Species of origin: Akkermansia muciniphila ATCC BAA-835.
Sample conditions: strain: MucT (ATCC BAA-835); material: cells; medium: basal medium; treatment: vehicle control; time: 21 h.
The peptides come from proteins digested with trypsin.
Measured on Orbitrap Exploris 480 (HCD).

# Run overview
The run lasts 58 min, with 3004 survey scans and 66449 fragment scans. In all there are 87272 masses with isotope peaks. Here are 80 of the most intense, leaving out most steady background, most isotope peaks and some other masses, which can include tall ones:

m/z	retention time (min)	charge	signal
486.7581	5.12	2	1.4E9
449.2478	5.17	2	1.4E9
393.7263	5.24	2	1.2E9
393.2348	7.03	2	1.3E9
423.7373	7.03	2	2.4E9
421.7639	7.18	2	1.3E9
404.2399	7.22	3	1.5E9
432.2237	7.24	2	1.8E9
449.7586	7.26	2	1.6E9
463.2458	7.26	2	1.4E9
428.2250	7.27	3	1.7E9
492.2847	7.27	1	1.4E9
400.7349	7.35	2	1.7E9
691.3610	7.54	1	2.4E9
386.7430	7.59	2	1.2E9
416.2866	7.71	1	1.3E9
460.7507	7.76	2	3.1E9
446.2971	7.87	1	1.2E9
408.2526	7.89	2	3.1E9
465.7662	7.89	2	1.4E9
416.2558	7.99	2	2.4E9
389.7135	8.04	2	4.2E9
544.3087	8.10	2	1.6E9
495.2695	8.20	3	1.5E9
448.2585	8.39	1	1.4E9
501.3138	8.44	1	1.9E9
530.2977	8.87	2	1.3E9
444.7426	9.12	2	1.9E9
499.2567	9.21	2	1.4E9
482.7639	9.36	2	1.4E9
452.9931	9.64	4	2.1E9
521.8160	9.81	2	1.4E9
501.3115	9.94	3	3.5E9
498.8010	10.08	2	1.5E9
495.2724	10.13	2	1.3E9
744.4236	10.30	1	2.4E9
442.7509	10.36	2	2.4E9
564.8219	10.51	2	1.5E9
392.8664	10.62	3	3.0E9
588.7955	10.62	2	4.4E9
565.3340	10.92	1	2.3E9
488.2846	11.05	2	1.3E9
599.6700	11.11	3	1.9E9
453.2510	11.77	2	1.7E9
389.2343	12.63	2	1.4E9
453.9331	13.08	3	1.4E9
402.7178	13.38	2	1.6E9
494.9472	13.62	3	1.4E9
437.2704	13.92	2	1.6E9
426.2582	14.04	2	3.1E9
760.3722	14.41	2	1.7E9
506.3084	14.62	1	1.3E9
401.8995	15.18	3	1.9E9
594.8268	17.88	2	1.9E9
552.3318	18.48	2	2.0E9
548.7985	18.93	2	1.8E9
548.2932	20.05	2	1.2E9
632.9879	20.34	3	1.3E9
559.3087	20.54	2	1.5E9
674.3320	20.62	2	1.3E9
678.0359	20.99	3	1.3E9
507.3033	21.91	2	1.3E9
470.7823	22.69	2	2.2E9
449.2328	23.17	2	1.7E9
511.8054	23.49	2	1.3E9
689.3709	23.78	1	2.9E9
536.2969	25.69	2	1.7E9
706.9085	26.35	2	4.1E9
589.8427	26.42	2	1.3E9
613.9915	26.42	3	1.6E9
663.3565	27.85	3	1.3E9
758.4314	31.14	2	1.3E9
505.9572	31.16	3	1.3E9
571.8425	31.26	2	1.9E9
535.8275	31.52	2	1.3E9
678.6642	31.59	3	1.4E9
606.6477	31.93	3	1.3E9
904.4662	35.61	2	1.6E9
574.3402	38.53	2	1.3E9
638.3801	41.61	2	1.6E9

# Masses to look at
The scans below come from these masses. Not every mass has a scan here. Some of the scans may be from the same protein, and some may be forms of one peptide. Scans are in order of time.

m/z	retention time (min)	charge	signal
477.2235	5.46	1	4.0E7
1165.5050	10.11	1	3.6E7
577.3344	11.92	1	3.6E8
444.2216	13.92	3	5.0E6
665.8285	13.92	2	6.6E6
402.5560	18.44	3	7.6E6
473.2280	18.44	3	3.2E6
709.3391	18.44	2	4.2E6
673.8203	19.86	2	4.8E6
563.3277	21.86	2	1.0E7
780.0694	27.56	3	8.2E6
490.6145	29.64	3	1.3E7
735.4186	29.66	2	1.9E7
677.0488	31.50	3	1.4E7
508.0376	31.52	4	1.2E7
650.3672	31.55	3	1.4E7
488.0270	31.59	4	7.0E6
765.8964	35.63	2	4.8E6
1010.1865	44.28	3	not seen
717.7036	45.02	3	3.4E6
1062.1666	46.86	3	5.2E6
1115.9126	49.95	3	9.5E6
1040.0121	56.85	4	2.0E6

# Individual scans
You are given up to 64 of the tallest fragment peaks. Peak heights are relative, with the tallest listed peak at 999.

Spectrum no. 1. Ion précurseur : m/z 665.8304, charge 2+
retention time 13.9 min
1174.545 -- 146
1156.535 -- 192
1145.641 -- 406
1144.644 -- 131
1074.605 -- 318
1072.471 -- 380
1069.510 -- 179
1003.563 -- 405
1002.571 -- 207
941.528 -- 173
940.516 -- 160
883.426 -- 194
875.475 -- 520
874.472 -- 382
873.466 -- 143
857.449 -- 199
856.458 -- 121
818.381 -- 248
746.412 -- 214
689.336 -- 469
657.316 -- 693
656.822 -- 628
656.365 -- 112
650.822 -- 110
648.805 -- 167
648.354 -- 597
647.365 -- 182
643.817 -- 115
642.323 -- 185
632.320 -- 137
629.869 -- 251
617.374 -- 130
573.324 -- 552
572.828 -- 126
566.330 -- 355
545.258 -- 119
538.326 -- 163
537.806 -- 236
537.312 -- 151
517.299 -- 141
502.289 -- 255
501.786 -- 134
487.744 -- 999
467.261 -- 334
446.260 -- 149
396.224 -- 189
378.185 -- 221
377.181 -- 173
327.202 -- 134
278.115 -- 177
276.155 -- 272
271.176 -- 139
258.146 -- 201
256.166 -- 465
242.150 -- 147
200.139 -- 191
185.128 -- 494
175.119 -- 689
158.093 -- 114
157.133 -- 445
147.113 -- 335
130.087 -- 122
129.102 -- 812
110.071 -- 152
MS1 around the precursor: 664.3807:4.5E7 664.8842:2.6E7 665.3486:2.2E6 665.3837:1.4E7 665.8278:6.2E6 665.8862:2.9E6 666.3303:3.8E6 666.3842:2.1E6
Labelled peaks:
- 175.119: y1 +R
- 632.320: y5
- 689.336: y6 +G
- 818.381: y7 +E
- 487.744: y8++ +R
- 545.258: y9++ +D
- 242.150: b2 +LQ
- 642.323: b5 +DRE
- 883.426: b8 +GPS
- 1069.510: b9 +W
- 1156.535: b10 +S
- 158.093: y1-NH3
- 1072.471: y9-NH3
- 656.822: prec-H2O++
- 657.316: prec-NH3++
Top hit: LQDREGPSWSR
Conf.: 99%
Source protein: ABC transporter related (Amuc_0963, B2UQR0)
Probable second peptide in the scan: ALAAKQEVAGIEK/2 at m/z 664.38, with y1 147.113, b2 185.128, b3 256.166, y2 276.155, b4 327.202, y4 446.260, y5 517.299, y8 873.466

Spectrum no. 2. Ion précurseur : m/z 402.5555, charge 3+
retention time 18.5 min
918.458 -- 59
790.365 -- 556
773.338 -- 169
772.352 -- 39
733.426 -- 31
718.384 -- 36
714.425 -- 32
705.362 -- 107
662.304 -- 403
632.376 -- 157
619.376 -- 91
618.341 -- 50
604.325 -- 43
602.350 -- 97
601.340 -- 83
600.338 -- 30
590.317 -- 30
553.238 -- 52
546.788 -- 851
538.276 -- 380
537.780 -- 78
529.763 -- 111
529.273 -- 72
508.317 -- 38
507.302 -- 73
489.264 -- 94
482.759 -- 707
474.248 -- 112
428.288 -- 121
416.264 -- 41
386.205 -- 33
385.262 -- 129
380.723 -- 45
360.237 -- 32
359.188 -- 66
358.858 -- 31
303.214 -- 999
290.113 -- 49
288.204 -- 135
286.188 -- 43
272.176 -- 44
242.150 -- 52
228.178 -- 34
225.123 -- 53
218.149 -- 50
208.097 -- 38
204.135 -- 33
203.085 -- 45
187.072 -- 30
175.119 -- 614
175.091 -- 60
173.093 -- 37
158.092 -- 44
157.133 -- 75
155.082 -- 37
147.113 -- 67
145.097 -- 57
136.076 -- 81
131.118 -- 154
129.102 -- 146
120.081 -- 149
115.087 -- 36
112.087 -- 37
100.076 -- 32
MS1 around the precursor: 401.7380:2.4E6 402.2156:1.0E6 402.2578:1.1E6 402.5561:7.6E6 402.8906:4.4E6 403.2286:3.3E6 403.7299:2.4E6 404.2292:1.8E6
Labelled peaks:
- 175.119: y1 +R
- 303.214: y2 +K
- 604.325: y4 +WD
- 482.759: y7++ +GFR
- 546.788: y8++ +Q
- 242.150: b2 +IQ
- 158.092: y1-NH3
- 286.188: y2-NH3
- 474.248: y7-NH3++
- 537.780: y8-H2O++
- 538.276: y8-NH3++
- 225.123: b2-NH3
- 386.205: b6-NH3++
- 112.087: imm(R-NH3)
- 120.081: imm(F)
Top hit: IQGFRWDKR
Conf.: 80%
Other candidates: anything else 20%
Source protein: Type I restriction enzyme endonuclease subunit (Amuc_1913, B2UNL0), if the peptide is right

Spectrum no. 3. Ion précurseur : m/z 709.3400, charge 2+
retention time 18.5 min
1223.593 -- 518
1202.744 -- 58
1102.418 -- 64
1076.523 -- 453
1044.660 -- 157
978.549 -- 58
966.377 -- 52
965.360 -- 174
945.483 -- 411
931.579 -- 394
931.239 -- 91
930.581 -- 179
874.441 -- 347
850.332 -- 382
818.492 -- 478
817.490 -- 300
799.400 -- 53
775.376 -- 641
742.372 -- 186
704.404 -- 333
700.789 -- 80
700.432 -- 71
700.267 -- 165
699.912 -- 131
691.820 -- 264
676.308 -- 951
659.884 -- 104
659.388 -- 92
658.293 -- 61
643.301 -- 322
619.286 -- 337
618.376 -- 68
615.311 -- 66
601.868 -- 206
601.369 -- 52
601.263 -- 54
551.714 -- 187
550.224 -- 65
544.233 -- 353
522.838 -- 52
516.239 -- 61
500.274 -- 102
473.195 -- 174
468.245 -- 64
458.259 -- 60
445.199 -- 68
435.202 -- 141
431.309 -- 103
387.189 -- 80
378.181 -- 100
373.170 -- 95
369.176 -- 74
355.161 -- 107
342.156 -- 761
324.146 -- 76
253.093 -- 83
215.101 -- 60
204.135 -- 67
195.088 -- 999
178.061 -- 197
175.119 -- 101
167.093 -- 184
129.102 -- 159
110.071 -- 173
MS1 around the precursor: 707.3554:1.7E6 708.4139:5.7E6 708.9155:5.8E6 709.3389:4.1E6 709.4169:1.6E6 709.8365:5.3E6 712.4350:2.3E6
Labelled peaks:
- 204.135: y2 +GK
- 378.181: y3 +C(pam)
- 435.202: y4 +G
- 619.286: y6 +PS
- 676.308: y7 +G
- 775.376: y8 +V
- 874.441: y9 +V
- 945.483: y10 +A
- 1076.523: y11 +M
- 1223.593: y12 +F
- 195.088: b2 +GH
- 342.156: b3 +F
- 473.195: b4 +M
- 544.233: b5 +A
- 643.301: b6 +V
- 742.372: b7 +V
- 129.102: y1-H2O
- 658.293: y7-H2O
- 324.146: b3-H2O
- 167.093: a2
- 445.199: a4
- 516.239: a5
- 615.311: a6
- 110.071: imm(H)
Top hit: GHFMAVVGPSGC(pam)GK
Conf.: 90%
Source protein: ABC transporter related (Amuc_0963, B2UQR0)

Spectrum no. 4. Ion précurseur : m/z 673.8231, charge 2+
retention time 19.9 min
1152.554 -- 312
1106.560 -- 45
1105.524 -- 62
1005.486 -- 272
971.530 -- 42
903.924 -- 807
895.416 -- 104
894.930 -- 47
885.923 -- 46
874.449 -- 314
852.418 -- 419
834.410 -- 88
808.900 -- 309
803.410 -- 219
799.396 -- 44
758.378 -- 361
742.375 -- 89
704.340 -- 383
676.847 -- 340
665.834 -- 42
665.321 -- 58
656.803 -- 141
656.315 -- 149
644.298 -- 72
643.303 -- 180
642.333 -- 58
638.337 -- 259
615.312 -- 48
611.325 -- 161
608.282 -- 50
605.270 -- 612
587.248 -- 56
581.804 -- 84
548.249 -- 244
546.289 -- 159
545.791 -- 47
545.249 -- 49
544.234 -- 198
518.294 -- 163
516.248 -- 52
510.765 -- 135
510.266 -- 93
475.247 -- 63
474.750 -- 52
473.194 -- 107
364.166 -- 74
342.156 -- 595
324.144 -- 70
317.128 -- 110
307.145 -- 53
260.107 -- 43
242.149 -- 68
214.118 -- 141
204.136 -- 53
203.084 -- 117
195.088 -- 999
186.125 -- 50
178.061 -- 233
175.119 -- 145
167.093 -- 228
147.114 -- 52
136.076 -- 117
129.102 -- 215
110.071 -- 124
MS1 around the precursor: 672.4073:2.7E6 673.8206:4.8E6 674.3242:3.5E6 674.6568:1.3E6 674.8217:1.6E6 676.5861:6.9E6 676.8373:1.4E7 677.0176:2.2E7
Against scan 3, the neutral mass is about 71.03 Da lighter. The peaks in common include scan 3's b2, b3, b4, b5, b6, b7 and y2. Shifted by that mass: that scan's y3 to 307.145, y4 to 364.166, y6 to 548.249, y7 to 605.270, y8 to 704.340.
Labelled peaks:
- 147.114: y1 +K
- 204.136: y2 +G
- 307.145: y3 +C
- 364.166: y4 +G
- 548.249: y6 +PS
- 605.270: y7 +G
- 704.340: y8 +V
- 803.410: y9 +V
- 874.449: y10 +A
- 1005.486: y11 +M
- 1152.554: y12 +F
- 195.088: b2 +GH
- 342.156: b3 +F
- 473.194: b4 +M
- 544.234: b5 +A
- 643.303: b6 +V
- 742.375: b7 +V
- 799.396: b8 +G
- 129.102: y1-H2O
- 186.125: y2-H2O
- 324.144: b3-H2O
- 167.093: a2
- 615.312: a6
- 203.084: internal-MA
- 110.071: imm(H)
Top hit: GHFMAVVGPSGCGK
Conf.: 99%
Source protein: ABC transporter related (Amuc_0963, B2UQR0)

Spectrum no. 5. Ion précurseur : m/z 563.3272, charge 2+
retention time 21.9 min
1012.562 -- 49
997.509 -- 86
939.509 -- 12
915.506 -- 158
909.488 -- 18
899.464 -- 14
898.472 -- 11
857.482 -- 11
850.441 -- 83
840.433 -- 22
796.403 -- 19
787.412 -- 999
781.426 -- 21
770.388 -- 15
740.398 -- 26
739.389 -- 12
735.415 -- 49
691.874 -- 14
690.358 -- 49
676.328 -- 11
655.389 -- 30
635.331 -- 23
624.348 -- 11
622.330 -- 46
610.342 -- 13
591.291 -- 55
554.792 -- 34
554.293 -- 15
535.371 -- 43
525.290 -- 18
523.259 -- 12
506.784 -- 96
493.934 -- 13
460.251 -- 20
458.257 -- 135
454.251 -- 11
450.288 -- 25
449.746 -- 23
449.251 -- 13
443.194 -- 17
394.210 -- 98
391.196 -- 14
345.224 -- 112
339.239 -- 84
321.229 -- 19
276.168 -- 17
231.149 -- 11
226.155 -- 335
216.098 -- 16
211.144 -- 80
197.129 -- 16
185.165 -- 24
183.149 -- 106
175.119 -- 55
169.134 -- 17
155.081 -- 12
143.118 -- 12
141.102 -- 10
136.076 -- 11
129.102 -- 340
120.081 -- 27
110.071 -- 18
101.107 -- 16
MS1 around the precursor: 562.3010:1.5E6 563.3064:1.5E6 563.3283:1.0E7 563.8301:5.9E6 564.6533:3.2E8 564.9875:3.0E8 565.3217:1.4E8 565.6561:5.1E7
Labelled peaks:
- 175.119: y1 +R
- 345.224: y3 +IG
- 460.251: y4 +D
- 591.291: y5 +M
- 690.358: y6 +V
- 787.412: y7 +P
- 394.210: y7++
- 915.506: y8 +K
- 458.257: y8++
- 1012.562: y9 +P
- 506.784: y9++
- 211.144: b2 +LP
- 339.239: b3 +K
- 781.426: b7
- 770.388: y7-NH3
- 898.472: y8-NH3
- 449.251: y8-H2O++
- 449.746: y8-NH3++
- 321.229: b3-H2O
- 183.149: a2
- 169.134: internal-PV-CO
- 197.129: internal-PV
- 226.155: internal-PK
- 443.194: internal-PVMD
- 101.107: imm(K)
Top hit: LPKPVMDIGR
Conf.: 99%
Source protein: Capsular exopolysaccharide family (Amuc_1413, B2UKW3)
Probable second peptide in the scan: KFDIGDFKR/2 at m/z 563.31, with b2 276.168, b3 391.196, y5 622.330, b6 676.328, y6 735.415, y7 850.441, y8 997.509

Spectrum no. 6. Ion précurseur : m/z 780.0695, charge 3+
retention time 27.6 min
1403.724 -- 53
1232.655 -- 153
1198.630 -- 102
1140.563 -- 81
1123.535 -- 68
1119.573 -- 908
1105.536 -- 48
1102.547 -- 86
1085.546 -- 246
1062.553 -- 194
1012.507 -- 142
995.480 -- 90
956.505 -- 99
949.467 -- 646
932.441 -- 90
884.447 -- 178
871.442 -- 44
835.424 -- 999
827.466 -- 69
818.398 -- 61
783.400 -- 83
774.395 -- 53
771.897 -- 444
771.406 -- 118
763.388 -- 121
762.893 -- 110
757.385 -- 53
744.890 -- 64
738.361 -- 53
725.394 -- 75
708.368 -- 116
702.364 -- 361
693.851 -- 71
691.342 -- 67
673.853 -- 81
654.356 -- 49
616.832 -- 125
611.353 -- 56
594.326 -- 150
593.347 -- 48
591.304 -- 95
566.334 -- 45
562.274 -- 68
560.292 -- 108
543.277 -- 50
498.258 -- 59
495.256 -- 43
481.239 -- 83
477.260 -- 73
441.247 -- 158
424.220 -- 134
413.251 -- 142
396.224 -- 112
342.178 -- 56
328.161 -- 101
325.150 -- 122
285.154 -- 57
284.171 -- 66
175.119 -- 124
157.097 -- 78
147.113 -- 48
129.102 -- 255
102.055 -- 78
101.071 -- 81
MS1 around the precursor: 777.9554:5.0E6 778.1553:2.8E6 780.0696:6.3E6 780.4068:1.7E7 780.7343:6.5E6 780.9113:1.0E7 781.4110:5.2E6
Labelled peaks:
- 147.113: y1 +K
- 284.171: y2 +H
- 654.356: y5 +QEL
- 783.400: y6 +E
- 884.447: y7 +T
- 1012.507: y8 +Q
- 1140.563: y9 +Q
- 827.466: b8
- 956.505: b9 +E
- 1085.546: b10 +E
- 543.277: b10++
- 1198.630: b11 +L
- 129.102: y1-H2O
- 995.480: y8-NH3
- 1123.535: y9-NH3
- 562.274: y9-NH3++
- 591.304: b11-NH3++
- 774.395: prec-NH3+++
- 101.071: imm(Q)
- 102.055: imm(E)
Top hit: KLLGNATEEELQQTEQELHK
Conf.: 99%
Source protein: Type I restriction enzyme endonuclease subunit (Amuc_1913, B2UNL0)

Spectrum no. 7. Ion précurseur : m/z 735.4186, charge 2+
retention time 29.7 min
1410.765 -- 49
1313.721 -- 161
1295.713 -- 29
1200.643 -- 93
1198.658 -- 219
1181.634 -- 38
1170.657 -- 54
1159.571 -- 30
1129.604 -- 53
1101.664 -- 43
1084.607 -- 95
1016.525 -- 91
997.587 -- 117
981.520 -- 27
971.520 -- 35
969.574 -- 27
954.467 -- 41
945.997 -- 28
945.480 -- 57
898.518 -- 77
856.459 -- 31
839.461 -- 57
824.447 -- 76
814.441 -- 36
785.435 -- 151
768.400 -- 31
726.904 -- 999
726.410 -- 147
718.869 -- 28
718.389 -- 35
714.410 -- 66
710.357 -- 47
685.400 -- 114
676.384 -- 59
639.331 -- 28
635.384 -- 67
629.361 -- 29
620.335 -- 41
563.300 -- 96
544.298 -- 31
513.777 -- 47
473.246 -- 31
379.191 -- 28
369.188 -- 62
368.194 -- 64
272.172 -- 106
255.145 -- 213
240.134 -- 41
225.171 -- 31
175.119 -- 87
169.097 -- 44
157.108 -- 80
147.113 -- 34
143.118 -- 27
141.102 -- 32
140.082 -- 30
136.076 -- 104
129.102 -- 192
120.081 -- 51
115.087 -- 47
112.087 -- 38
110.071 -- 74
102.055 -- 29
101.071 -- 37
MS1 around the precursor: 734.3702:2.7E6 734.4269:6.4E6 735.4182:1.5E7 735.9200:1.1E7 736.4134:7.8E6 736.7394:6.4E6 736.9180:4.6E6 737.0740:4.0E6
Labelled peaks:
- 175.119: y1 +R
- 272.172: y2 +P
- 473.246: y4 +SN
- 685.400: y6 +LV
- 814.441: y7 +E
- 945.480: y8 +M
- 1016.525: y9 +A
- 1129.604: y10 +L
- 1200.643: y11 +A
- 1313.721: y12 +L
- 785.435: b7
- 898.518: b8 +L
- 997.587: b9 +V
- 1084.607: b10 +S
- 1198.658: b11 +N
- 1295.713: b12 +P
- 157.108: y1-H2O
- 255.145: y2-NH3
- 369.188: y3-NH3
- 768.400: b7-NH3
- 1181.634: b11-NH3
- 726.410: prec-H2O++
- 726.904: prec-NH3++
- 102.055: imm(E)
- 112.087: imm(R-NH3)
Top hit: RLALAMELVSNPR
Conf.: 99%
Source protein: ABC transporter related (Amuc_0963, B2UQR0)

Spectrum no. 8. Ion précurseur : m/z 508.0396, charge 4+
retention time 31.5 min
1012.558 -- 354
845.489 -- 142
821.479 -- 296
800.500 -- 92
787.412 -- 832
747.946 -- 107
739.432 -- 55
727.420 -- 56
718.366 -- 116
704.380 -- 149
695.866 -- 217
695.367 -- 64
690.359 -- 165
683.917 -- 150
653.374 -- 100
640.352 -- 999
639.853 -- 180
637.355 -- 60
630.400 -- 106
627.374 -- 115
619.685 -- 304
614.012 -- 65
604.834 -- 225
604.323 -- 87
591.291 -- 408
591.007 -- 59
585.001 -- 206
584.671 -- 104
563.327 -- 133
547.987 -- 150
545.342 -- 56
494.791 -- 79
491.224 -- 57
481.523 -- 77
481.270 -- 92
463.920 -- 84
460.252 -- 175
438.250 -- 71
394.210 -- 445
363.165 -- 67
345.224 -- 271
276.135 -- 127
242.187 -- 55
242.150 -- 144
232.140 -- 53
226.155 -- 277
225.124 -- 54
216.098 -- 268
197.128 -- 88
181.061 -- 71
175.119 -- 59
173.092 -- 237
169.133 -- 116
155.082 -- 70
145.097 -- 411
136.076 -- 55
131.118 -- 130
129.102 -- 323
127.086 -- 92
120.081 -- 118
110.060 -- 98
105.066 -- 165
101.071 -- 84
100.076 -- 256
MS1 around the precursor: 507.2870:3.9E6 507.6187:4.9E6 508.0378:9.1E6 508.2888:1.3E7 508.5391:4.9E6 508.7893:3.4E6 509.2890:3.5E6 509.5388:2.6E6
Relative to scan 5, this peptide measures about 903.49 Da heavier. Shared peaks include scan 5's y1, y3, y4, y5, y6, y7, y7++ and y9.
Labelled peaks:
- 175.119: y1 +R
- 232.140: y2 +G
- 345.224: y3 +I
- 460.252: y4 +D
- 591.291: y5 +M
- 690.359: y6 +V
- 787.412: y7 +P
- 394.210: y7++
- 1012.558: y9 +PK
- 563.327: y10++ +L
- 627.374: y11++ +K
- 683.917: y12++ +I
- 747.946: y13++ +Q
- 821.479: y14++ +F
- 547.987: y14+++
- 619.685: y16+++ +SQ
- 653.374: y17+++ +T
- 173.092: b2 +AT
- 739.432: y13-NH3++
- 155.082: b2-H2O
- 145.097: a2
- 169.133: internal-PV-CO
- 197.128: internal-PV
- 216.098: internal-SQ
- 226.155: internal-PK
- 242.150: internal-QI
- 242.187: internal-IK
- 276.135: internal-QF
- 363.165: internal-SQF
- 491.224: internal-SQFQ
- 101.071: imm(Q)
- 120.081: imm(F)
Top hit: ATSQFQIKLPKPVMDIGR
Conf.: 99%
Source protein: Capsular exopolysaccharide family (Amuc_1413, B2UKW3)

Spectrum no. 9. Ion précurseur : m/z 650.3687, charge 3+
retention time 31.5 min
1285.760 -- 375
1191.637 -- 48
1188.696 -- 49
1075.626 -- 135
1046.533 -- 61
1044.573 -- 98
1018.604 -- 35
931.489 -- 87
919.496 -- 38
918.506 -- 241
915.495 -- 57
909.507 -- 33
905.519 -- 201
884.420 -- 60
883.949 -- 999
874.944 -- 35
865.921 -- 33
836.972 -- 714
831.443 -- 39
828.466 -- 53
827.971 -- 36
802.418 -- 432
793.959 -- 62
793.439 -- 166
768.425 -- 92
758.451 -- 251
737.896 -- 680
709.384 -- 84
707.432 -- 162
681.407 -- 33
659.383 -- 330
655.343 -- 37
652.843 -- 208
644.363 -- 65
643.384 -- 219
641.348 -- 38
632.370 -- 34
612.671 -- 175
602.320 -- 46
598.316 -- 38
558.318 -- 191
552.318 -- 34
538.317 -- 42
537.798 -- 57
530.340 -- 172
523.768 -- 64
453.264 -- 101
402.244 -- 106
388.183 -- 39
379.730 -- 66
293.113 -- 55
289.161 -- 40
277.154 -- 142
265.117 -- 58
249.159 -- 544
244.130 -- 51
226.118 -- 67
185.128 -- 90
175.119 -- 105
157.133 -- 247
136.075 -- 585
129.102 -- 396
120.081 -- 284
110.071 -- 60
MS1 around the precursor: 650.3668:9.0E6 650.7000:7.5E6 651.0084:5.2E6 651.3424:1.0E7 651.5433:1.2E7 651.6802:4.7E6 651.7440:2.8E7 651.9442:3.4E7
Labelled peaks:
- 175.119: y1 +R
- 289.161: y2 +N
- 402.244: y3 +L
- 530.340: y4 +K
- 659.383: y5 +E
- 758.451: y6 +V
- 379.730: y6++
- 905.519: y7 +F
- 453.264: y7++
- 1018.604: y8 +L
- 1075.626: y9 +G
- 538.317: y9++
- 1285.760: y11 +PL
- 643.384: y11++
- 707.432: y12++ +K
- 836.972: y15++ +SGD
- 558.318: y15+++
- 918.506: y16++ +Y
- 612.671: y16+++
- 277.154: b2 +LY
- 931.489: b9
- 1044.573: b10 +L
- 1191.637: b11 +F
- 827.971: y15-H2O++
- 828.466: y15-NH3++
- 249.159: a2
- 644.363: prec-H2O+++
- 244.130: internal-DK
- 388.183: internal-SGDK
- 120.081: imm(F)
- 136.075: imm(Y)
Top hit: LYSGDKPLGLFVEKLNR
Conf.: 99%
Source protein: Type I restriction enzyme endonuclease subunit (Amuc_1913, B2UNL0)

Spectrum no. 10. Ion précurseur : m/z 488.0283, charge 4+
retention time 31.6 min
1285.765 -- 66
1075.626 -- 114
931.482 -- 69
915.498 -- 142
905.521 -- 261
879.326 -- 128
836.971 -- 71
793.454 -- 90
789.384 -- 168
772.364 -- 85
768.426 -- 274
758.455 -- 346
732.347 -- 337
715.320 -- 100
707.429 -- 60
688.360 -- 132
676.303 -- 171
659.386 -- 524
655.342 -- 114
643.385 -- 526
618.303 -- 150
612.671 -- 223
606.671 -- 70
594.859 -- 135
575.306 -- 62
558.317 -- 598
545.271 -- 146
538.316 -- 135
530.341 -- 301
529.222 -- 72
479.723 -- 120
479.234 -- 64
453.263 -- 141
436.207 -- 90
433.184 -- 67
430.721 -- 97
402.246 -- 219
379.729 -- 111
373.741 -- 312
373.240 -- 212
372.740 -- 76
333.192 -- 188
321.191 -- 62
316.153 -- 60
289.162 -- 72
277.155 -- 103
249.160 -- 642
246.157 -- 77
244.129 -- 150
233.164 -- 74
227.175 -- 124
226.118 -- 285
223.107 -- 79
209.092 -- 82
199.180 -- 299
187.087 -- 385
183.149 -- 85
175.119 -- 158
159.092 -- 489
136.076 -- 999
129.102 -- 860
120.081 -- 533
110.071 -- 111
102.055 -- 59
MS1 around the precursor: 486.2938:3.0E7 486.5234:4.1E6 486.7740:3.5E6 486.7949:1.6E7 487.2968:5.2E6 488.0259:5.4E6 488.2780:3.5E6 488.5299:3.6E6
Same neutral mass as scan 9, at another charge and at about the same time. Recurring here: scan 9's y9, y9++, y11, y11++, y12++, y15++, y15+++ and y16+++.
Labelled peaks:
- 175.119: y1 +R
- 289.162: y2 +N
- 402.246: y3 +L
- 530.341: y4 +K
- 659.386: y5 +E
- 758.455: y6 +V
- 379.729: y6++
- 905.521: y7 +F
- 453.263: y7++
- 1075.626: y9 +GL
- 538.316: y9++
- 594.859: y10++ +L
- 1285.765: y11 +P
- 643.385: y11++
- 707.429: y12++ +K
- 793.454: y14++ +GD
- 836.971: y15++ +S
- 558.317: y15+++
- 612.671: y16+++ +Y
- 277.155: b2 +LY
- 931.482: b9
- 321.191: y5-H2O++
- 249.160: a2
- 244.129: internal-DK
- 102.055: imm(E)
- 120.081: imm(F)
- 136.076: imm(Y)
Top hit: LYSGDKPLGLFVEKLNR
Conf.: 99%
Source protein: Type I restriction enzyme endonuclease subunit (Amuc_1913, B2UNL0)

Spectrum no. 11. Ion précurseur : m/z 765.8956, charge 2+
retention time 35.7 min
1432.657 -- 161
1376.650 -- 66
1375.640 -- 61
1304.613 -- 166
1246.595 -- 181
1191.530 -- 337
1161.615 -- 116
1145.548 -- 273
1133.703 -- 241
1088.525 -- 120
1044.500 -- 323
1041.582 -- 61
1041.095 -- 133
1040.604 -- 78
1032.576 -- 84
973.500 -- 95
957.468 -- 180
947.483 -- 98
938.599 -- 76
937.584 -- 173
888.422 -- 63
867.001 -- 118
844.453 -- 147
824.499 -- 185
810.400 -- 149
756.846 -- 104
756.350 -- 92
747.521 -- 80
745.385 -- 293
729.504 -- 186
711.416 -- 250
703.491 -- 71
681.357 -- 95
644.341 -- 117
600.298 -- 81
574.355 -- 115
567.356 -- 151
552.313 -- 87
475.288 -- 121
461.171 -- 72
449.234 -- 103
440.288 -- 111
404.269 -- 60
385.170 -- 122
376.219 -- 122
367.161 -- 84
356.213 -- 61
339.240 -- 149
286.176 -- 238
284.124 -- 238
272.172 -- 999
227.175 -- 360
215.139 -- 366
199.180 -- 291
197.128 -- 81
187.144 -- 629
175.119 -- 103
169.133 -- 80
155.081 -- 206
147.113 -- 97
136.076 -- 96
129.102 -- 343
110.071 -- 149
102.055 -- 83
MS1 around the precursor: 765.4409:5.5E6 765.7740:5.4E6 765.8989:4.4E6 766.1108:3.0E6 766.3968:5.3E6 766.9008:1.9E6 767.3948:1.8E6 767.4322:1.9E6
Labelled peaks:
- 175.119: y1 +R
- 272.172: y2 +P
- 644.341: y6
- 745.385: y7 +T
- 844.453: y8 +V
- 973.500: y9 +E
- 1088.525: y10 +D
- 1191.530: y11 +C
- 1304.613: y12 +I
- 227.175: b2 +LL
- 199.180: a2
- 461.171: internal-ICDE
- 102.055: imm(E)
Top hit: LLICDEVTSGLDPR
Conf.: 99%
Source protein: ABC transporter related (Amuc_0963, B2UQR0)
Probable second peptide in the scan: TLAYIKDLNEPVILHVVTQK/3 at m/z 765.44, with y1 147.113, b2 215.139, b3 286.176, y3 376.219, y4 475.288, y5 574.355, y6 711.416, y7 824.499, y8 937.584, b9 1032.576, y10 1133.703, b10 1161.615

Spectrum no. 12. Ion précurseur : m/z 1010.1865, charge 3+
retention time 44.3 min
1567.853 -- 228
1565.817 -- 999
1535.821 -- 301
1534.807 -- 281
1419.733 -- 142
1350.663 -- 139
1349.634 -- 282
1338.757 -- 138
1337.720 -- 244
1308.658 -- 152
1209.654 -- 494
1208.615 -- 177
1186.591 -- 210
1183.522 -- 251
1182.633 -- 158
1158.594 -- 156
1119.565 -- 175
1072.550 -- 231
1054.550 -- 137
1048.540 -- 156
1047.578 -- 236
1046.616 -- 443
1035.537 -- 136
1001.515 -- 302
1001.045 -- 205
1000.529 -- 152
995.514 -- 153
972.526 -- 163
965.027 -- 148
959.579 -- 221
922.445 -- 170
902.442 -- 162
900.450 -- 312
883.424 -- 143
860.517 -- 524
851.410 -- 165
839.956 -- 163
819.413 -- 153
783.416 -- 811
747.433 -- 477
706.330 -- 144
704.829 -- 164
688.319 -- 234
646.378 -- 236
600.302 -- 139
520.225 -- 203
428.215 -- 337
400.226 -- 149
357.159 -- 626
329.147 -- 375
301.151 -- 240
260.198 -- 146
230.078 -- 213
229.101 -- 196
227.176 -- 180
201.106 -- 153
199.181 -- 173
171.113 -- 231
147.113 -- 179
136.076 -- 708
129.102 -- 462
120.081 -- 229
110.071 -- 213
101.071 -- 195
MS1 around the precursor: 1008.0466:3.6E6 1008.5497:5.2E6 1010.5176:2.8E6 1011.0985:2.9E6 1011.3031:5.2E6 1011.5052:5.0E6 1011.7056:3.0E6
Labelled peaks:
- 147.113: y1 +K
- 260.198: y2 +L
- 646.378: y6
- 747.433: y7 +T
- 860.517: y8 +L
- 959.579: y9 +V
- 1046.616: y10 +S
- 1209.654: y11 +Y
- 1337.720: y12 +Q
- 1565.817: y14 +PM
- 783.416: y14++
- 839.956: y15++ +I
- 230.078: b3 +GGD
- 329.147: b4 +V
- 428.215: b5 +V
- 600.302: b7 +AT
- 900.450: b10 +SNV
- 1186.591: b13 +TAN
- 1349.634: b14 +Y
- 129.102: y1-H2O
- 883.424: b10-NH3
- 301.151: a4
- 171.113: internal-VA
- 201.106: internal-PM-CO
- 229.101: internal-PM
- 357.159: internal-PMQ
- 520.225: internal-PMQY
- 101.071: imm(Q)
- 136.076: imm(Y)
Top hit: GGDVVATSNVTANYIPMQYSVLTSAEVLK with an M+1 precursor
Conf.: 99%
Source protein: Capsular exopolysaccharide family (Amuc_1413, B2UKW3)

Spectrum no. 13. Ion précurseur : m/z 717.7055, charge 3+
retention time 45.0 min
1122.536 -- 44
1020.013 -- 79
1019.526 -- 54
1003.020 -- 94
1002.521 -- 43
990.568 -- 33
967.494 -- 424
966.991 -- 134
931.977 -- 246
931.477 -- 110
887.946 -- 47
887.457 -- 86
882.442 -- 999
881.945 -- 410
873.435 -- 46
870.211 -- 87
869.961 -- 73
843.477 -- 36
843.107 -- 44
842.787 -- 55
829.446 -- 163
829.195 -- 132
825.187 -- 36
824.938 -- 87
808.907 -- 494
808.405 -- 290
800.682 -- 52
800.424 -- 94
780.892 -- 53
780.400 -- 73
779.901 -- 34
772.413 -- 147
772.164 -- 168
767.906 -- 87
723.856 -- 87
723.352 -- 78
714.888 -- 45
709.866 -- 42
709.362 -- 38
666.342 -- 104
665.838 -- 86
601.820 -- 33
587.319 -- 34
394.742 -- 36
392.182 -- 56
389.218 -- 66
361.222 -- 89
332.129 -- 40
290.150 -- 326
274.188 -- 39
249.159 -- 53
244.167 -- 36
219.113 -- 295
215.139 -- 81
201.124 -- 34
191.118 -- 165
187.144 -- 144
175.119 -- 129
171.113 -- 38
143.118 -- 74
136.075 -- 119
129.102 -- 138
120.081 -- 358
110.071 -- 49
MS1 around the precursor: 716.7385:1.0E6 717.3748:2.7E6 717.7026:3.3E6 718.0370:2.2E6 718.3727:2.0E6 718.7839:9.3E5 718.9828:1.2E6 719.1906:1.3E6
Labelled peaks:
- 175.119: y1 +R
- 665.838: y11++
- 723.352: y12++ +D
- 779.901: y13++ +L
- 808.405: y14++ +G
- 881.945: y15++ +F
- 931.477: y16++ +V
- 966.991: y17++ +A
- 219.113: b2 +FA
- 290.150: b3 +A
- 389.218: b4 +V
- 191.118: a2
- 361.222: a4
- 110.071: imm(H)
- 120.081: imm(F)
- 666.342: y11++ isotope
- 723.856: y12++ isotope
- 808.907: y14++ isotope
Top hit: FAAVFGLDETLLRGMMSHR
Conf.: 90%
Source protein: Type I restriction enzyme endonuclease subunit (Amuc_1913, B2UNL0)

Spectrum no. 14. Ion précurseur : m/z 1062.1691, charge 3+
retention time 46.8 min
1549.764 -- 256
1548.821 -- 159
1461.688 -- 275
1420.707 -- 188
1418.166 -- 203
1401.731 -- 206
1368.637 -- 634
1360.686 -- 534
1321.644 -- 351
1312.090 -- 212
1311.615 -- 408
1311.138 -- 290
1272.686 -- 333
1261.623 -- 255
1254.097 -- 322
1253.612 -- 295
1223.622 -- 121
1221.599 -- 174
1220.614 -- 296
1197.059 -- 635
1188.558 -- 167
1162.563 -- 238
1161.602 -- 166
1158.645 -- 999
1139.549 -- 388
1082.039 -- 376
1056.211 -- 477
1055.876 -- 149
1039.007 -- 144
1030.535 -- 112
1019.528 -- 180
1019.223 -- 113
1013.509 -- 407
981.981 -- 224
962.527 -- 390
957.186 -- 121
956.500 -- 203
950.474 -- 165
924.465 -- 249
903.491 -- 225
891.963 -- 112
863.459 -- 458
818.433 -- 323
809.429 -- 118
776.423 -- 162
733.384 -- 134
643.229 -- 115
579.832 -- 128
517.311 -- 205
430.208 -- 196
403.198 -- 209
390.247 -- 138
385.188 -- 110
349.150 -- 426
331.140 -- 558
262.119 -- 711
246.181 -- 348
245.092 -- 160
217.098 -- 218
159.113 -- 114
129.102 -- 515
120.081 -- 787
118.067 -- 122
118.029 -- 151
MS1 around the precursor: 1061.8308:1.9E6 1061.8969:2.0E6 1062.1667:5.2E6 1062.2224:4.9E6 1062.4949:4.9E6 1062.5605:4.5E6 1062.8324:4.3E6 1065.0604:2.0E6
Labelled peaks:
- 246.181: y2 +VK
- 517.311: y4 +RD
- 733.384: y6 +TD
- 903.491: y8 +GI
- 1220.614: y11 +GME
- 1321.644: y12 +T
- 1420.707: y13 +V
- 1549.764: y14 +E
- 924.465: y17++ +NAL
- 981.981: y18++ +D
- 1082.039: y20++ +SI
- 1139.549: y21++ +D
- 1197.059: y22++ +D
- 1253.612: y23++ +L
- 1311.138: y24++ +D
- 1368.637: y25++ +D
- 1418.166: y26++ +V
- 1461.688: y27++ +S
- 262.119: b2 +FN
- 349.150: b3 +S
- 129.102: y1-H2O
- 1188.558: y22-NH3++
- 245.092: b2-NH3
- 331.140: b3-H2O
- 430.208: b4-H2O
- 120.081: imm(F)
Top hit: FNSVDDLDDSIDNALEVTGMEGITDRDVK with an M+1 precursor
Conf.: 90%
Source protein: ABC transporter related (Amuc_0963, B2UQR0)

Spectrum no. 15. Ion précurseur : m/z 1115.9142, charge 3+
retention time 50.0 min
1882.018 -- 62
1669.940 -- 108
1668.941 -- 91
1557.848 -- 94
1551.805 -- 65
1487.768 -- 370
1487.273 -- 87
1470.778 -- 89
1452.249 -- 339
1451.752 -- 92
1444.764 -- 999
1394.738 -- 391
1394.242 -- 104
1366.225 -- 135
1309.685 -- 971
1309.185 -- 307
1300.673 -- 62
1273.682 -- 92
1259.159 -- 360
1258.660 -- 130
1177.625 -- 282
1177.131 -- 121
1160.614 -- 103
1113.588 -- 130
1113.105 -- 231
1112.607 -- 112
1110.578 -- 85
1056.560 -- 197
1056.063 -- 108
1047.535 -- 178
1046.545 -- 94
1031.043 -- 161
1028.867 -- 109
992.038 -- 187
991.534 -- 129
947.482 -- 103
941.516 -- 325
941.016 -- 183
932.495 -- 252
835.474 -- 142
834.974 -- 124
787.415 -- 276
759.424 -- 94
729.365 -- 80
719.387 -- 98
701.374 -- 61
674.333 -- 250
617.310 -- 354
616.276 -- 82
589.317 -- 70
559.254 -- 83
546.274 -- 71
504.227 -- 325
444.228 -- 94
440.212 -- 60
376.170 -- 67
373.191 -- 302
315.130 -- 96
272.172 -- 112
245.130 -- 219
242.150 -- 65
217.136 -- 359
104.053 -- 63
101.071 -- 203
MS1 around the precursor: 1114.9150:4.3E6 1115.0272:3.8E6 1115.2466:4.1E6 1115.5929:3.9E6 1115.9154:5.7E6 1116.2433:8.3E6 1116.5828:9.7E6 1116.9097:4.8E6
Labelled peaks:
- 272.172: y2 +PR
- 719.387: y6
- 932.495: y8 +NV
- 1047.535: y9 +D
- 1160.614: y10 +L
- 1273.682: y11 +L
- 1668.941: y15
- 834.974: y15++
- 941.016: y17++ +PD
- 991.534: y18++ +T
- 1056.063: y19++ +E
- 1112.607: y20++ +I
- 1177.131: y21++ +E
- 1258.660: y22++ +Y
- 1309.185: y23++ +T
- 1394.242: y25++ +GI
- 1451.752: y26++ +D
- 1487.273: y27++ +A
- 245.130: b2 +ML
- 373.191: b3 +Q
- 444.228: b4 +A
- 559.254: b5 +D
- 616.276: b6 +G
- 729.365: b7 +I
- 701.374: y6-H2O
- 1300.673: y23-NH3++
- 217.136: a2
- 315.130: internal-QAD
- 101.071: imm(Q)
- 104.053: imm(M)
- 835.474: y15++ isotope
- 941.516: y17++ isotope
- 992.038: y18++ isotope
- 1056.560: y19++ isotope
- 1113.105: y20++ isotope
- 1177.625: y21++ isotope
- 1259.159: y22++ isotope
- 1669.940: y15 isotope
Top hit: MLQADGITYEIETPDGPLKLLDNVSFNVPR
Conf.: 90%
Source protein: ABC transporter related (Amuc_0963, B2UQR0)
Probable second peptide in the scan: GIPFMQIPTTVVAQVDSSVGGK/2 at m/z 1116.09, with b5 546.274, b6 674.333, b7 787.415, y10 947.482, y11 1046.545, y15 1444.764, y16 1557.848

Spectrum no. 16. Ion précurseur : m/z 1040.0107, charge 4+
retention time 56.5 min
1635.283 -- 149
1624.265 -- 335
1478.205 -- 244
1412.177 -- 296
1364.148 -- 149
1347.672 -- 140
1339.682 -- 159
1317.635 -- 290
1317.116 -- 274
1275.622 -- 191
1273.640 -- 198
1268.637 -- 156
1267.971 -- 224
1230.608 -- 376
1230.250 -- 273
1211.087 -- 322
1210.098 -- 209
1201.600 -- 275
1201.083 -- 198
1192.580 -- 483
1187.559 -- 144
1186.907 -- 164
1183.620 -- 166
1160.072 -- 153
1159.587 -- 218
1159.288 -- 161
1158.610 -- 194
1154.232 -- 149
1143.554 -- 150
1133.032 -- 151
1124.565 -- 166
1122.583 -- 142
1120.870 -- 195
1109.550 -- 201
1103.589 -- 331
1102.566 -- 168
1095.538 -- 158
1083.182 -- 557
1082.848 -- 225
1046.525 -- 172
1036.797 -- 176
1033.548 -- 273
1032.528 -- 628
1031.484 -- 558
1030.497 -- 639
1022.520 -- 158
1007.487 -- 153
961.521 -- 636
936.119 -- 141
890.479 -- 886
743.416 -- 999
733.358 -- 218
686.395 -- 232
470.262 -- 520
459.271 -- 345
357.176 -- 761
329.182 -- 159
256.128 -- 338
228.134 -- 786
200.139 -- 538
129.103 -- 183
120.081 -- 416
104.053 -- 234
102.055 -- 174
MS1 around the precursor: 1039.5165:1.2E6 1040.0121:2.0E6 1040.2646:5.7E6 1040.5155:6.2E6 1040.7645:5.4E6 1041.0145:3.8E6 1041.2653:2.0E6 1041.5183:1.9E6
Labelled peaks:
- 733.358: y6
- 1030.497: y9 +PAE
- 1143.554: y10 +L
- 1133.032: y20++
- 1364.148: y24++
- 1478.205: y26++ +DI
- 1082.848: y28+++ +YQ
- 1154.232: y30+++ +TI
- 228.134: b2 +NL
- 357.176: b3 +E
- 470.262: b4 +L
- 129.103: y1-H2O
- 1412.177: y25-NH3++
- 200.139: a2
- 329.182: a3
- 102.055: imm(E)
- 120.081: imm(F)
- 1083.182: y28+++ isotope
Top hit: NLELLNTIYQDISDLFHQAGIEDFSHLPAEPEECKK
Conf.: 90%
Source protein: Type I restriction enzyme endonuclease subunit (Amuc_1913, B2UNL0)
Probable second peptide in the scan: ATTMPLVFQSRDWTHGVYVGATMGSEMTAAAFGNIGQVR/4 at m/z 1040.26, with y4 459.271, y6 686.395, y7 743.416, y9 961.521, b12 1347.672

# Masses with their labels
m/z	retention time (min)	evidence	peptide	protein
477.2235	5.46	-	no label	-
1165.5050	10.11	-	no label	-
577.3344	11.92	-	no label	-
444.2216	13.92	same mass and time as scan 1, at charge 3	LQDREGPSWSR	ABC transporter related (B2UQR0)
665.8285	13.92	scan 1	LQDREGPSWSR	ABC transporter related (B2UQR0)
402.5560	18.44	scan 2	IQGFRWDKR (uncertain)	Type I restriction enzyme endonuclease subunit (B2UNL0), if the peptide is right
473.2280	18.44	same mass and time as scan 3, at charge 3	GHFMAVVGPSGC(pam)GK	ABC transporter related (B2UQR0)
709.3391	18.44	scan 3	GHFMAVVGPSGC(pam)GK	ABC transporter related (B2UQR0)
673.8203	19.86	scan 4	GHFMAVVGPSGCGK	ABC transporter related (B2UQR0)
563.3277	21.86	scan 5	LPKPVMDIGR	Capsular exopolysaccharide family (B2UKW3)
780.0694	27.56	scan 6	KLLGNATEEELQQTEQELHK	Type I restriction enzyme endonuclease subunit (B2UNL0)
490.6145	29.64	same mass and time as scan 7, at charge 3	RLALAMELVSNPR	ABC transporter related (B2UQR0)
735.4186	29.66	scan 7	RLALAMELVSNPR	ABC transporter related (B2UQR0)
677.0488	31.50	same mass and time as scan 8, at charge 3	ATSQFQIKLPKPVMDIGR	Capsular exopolysaccharide family (B2UKW3)
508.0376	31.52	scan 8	ATSQFQIKLPKPVMDIGR	Capsular exopolysaccharide family (B2UKW3)
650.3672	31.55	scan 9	LYSGDKPLGLFVEKLNR	Type I restriction enzyme endonuclease subunit (B2UNL0)
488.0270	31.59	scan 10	LYSGDKPLGLFVEKLNR	Type I restriction enzyme endonuclease subunit (B2UNL0)
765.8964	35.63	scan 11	LLICDEVTSGLDPR	ABC transporter related (B2UQR0)
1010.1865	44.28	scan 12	GGDVVATSNVTANYIPMQYSVLTSAEVLK with an M+1 precursor	Capsular exopolysaccharide family (B2UKW3)
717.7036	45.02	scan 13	FAAVFGLDETLLRGMMSHR	Type I restriction enzyme endonuclease subunit (B2UNL0)
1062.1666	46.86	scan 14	FNSVDDLDDSIDNALEVTGMEGITDRDVK with an M+1 precursor	ABC transporter related (B2UQR0)
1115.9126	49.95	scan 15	MLQADGITYEIETPDGPLKLLDNVSFNVPR	ABC transporter related (B2UQR0)
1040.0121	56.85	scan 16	NLELLNTIYQDISDLFHQAGIEDFSHLPAEPEECKK	Type I restriction enzyme endonuclease subunit (B2UNL0)

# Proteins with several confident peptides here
- Scans 1, 3, 4, 7, 11, 14 and 15: 6 peptides of ABC transporter related (Amuc_0963, B2UQR0). These scans cover residues 1-44, 108-136, 145-171 and 240-250 of its 590 residues.
- Scans 5, 8 and 12: 3 peptides of Capsular exopolysaccharide family (Amuc_1413, B2UKW3). These scans cover residues 53-99 of its 735 residues.
- Scans 6, 9, 10, 13 and 16: 4 peptides of Type I restriction enzyme endonuclease subunit (Amuc_1913, B2UNL0). These scans cover residues 739-791, 889-908 and 960-978 of its 1039 residues. Scan 2 may belong here too.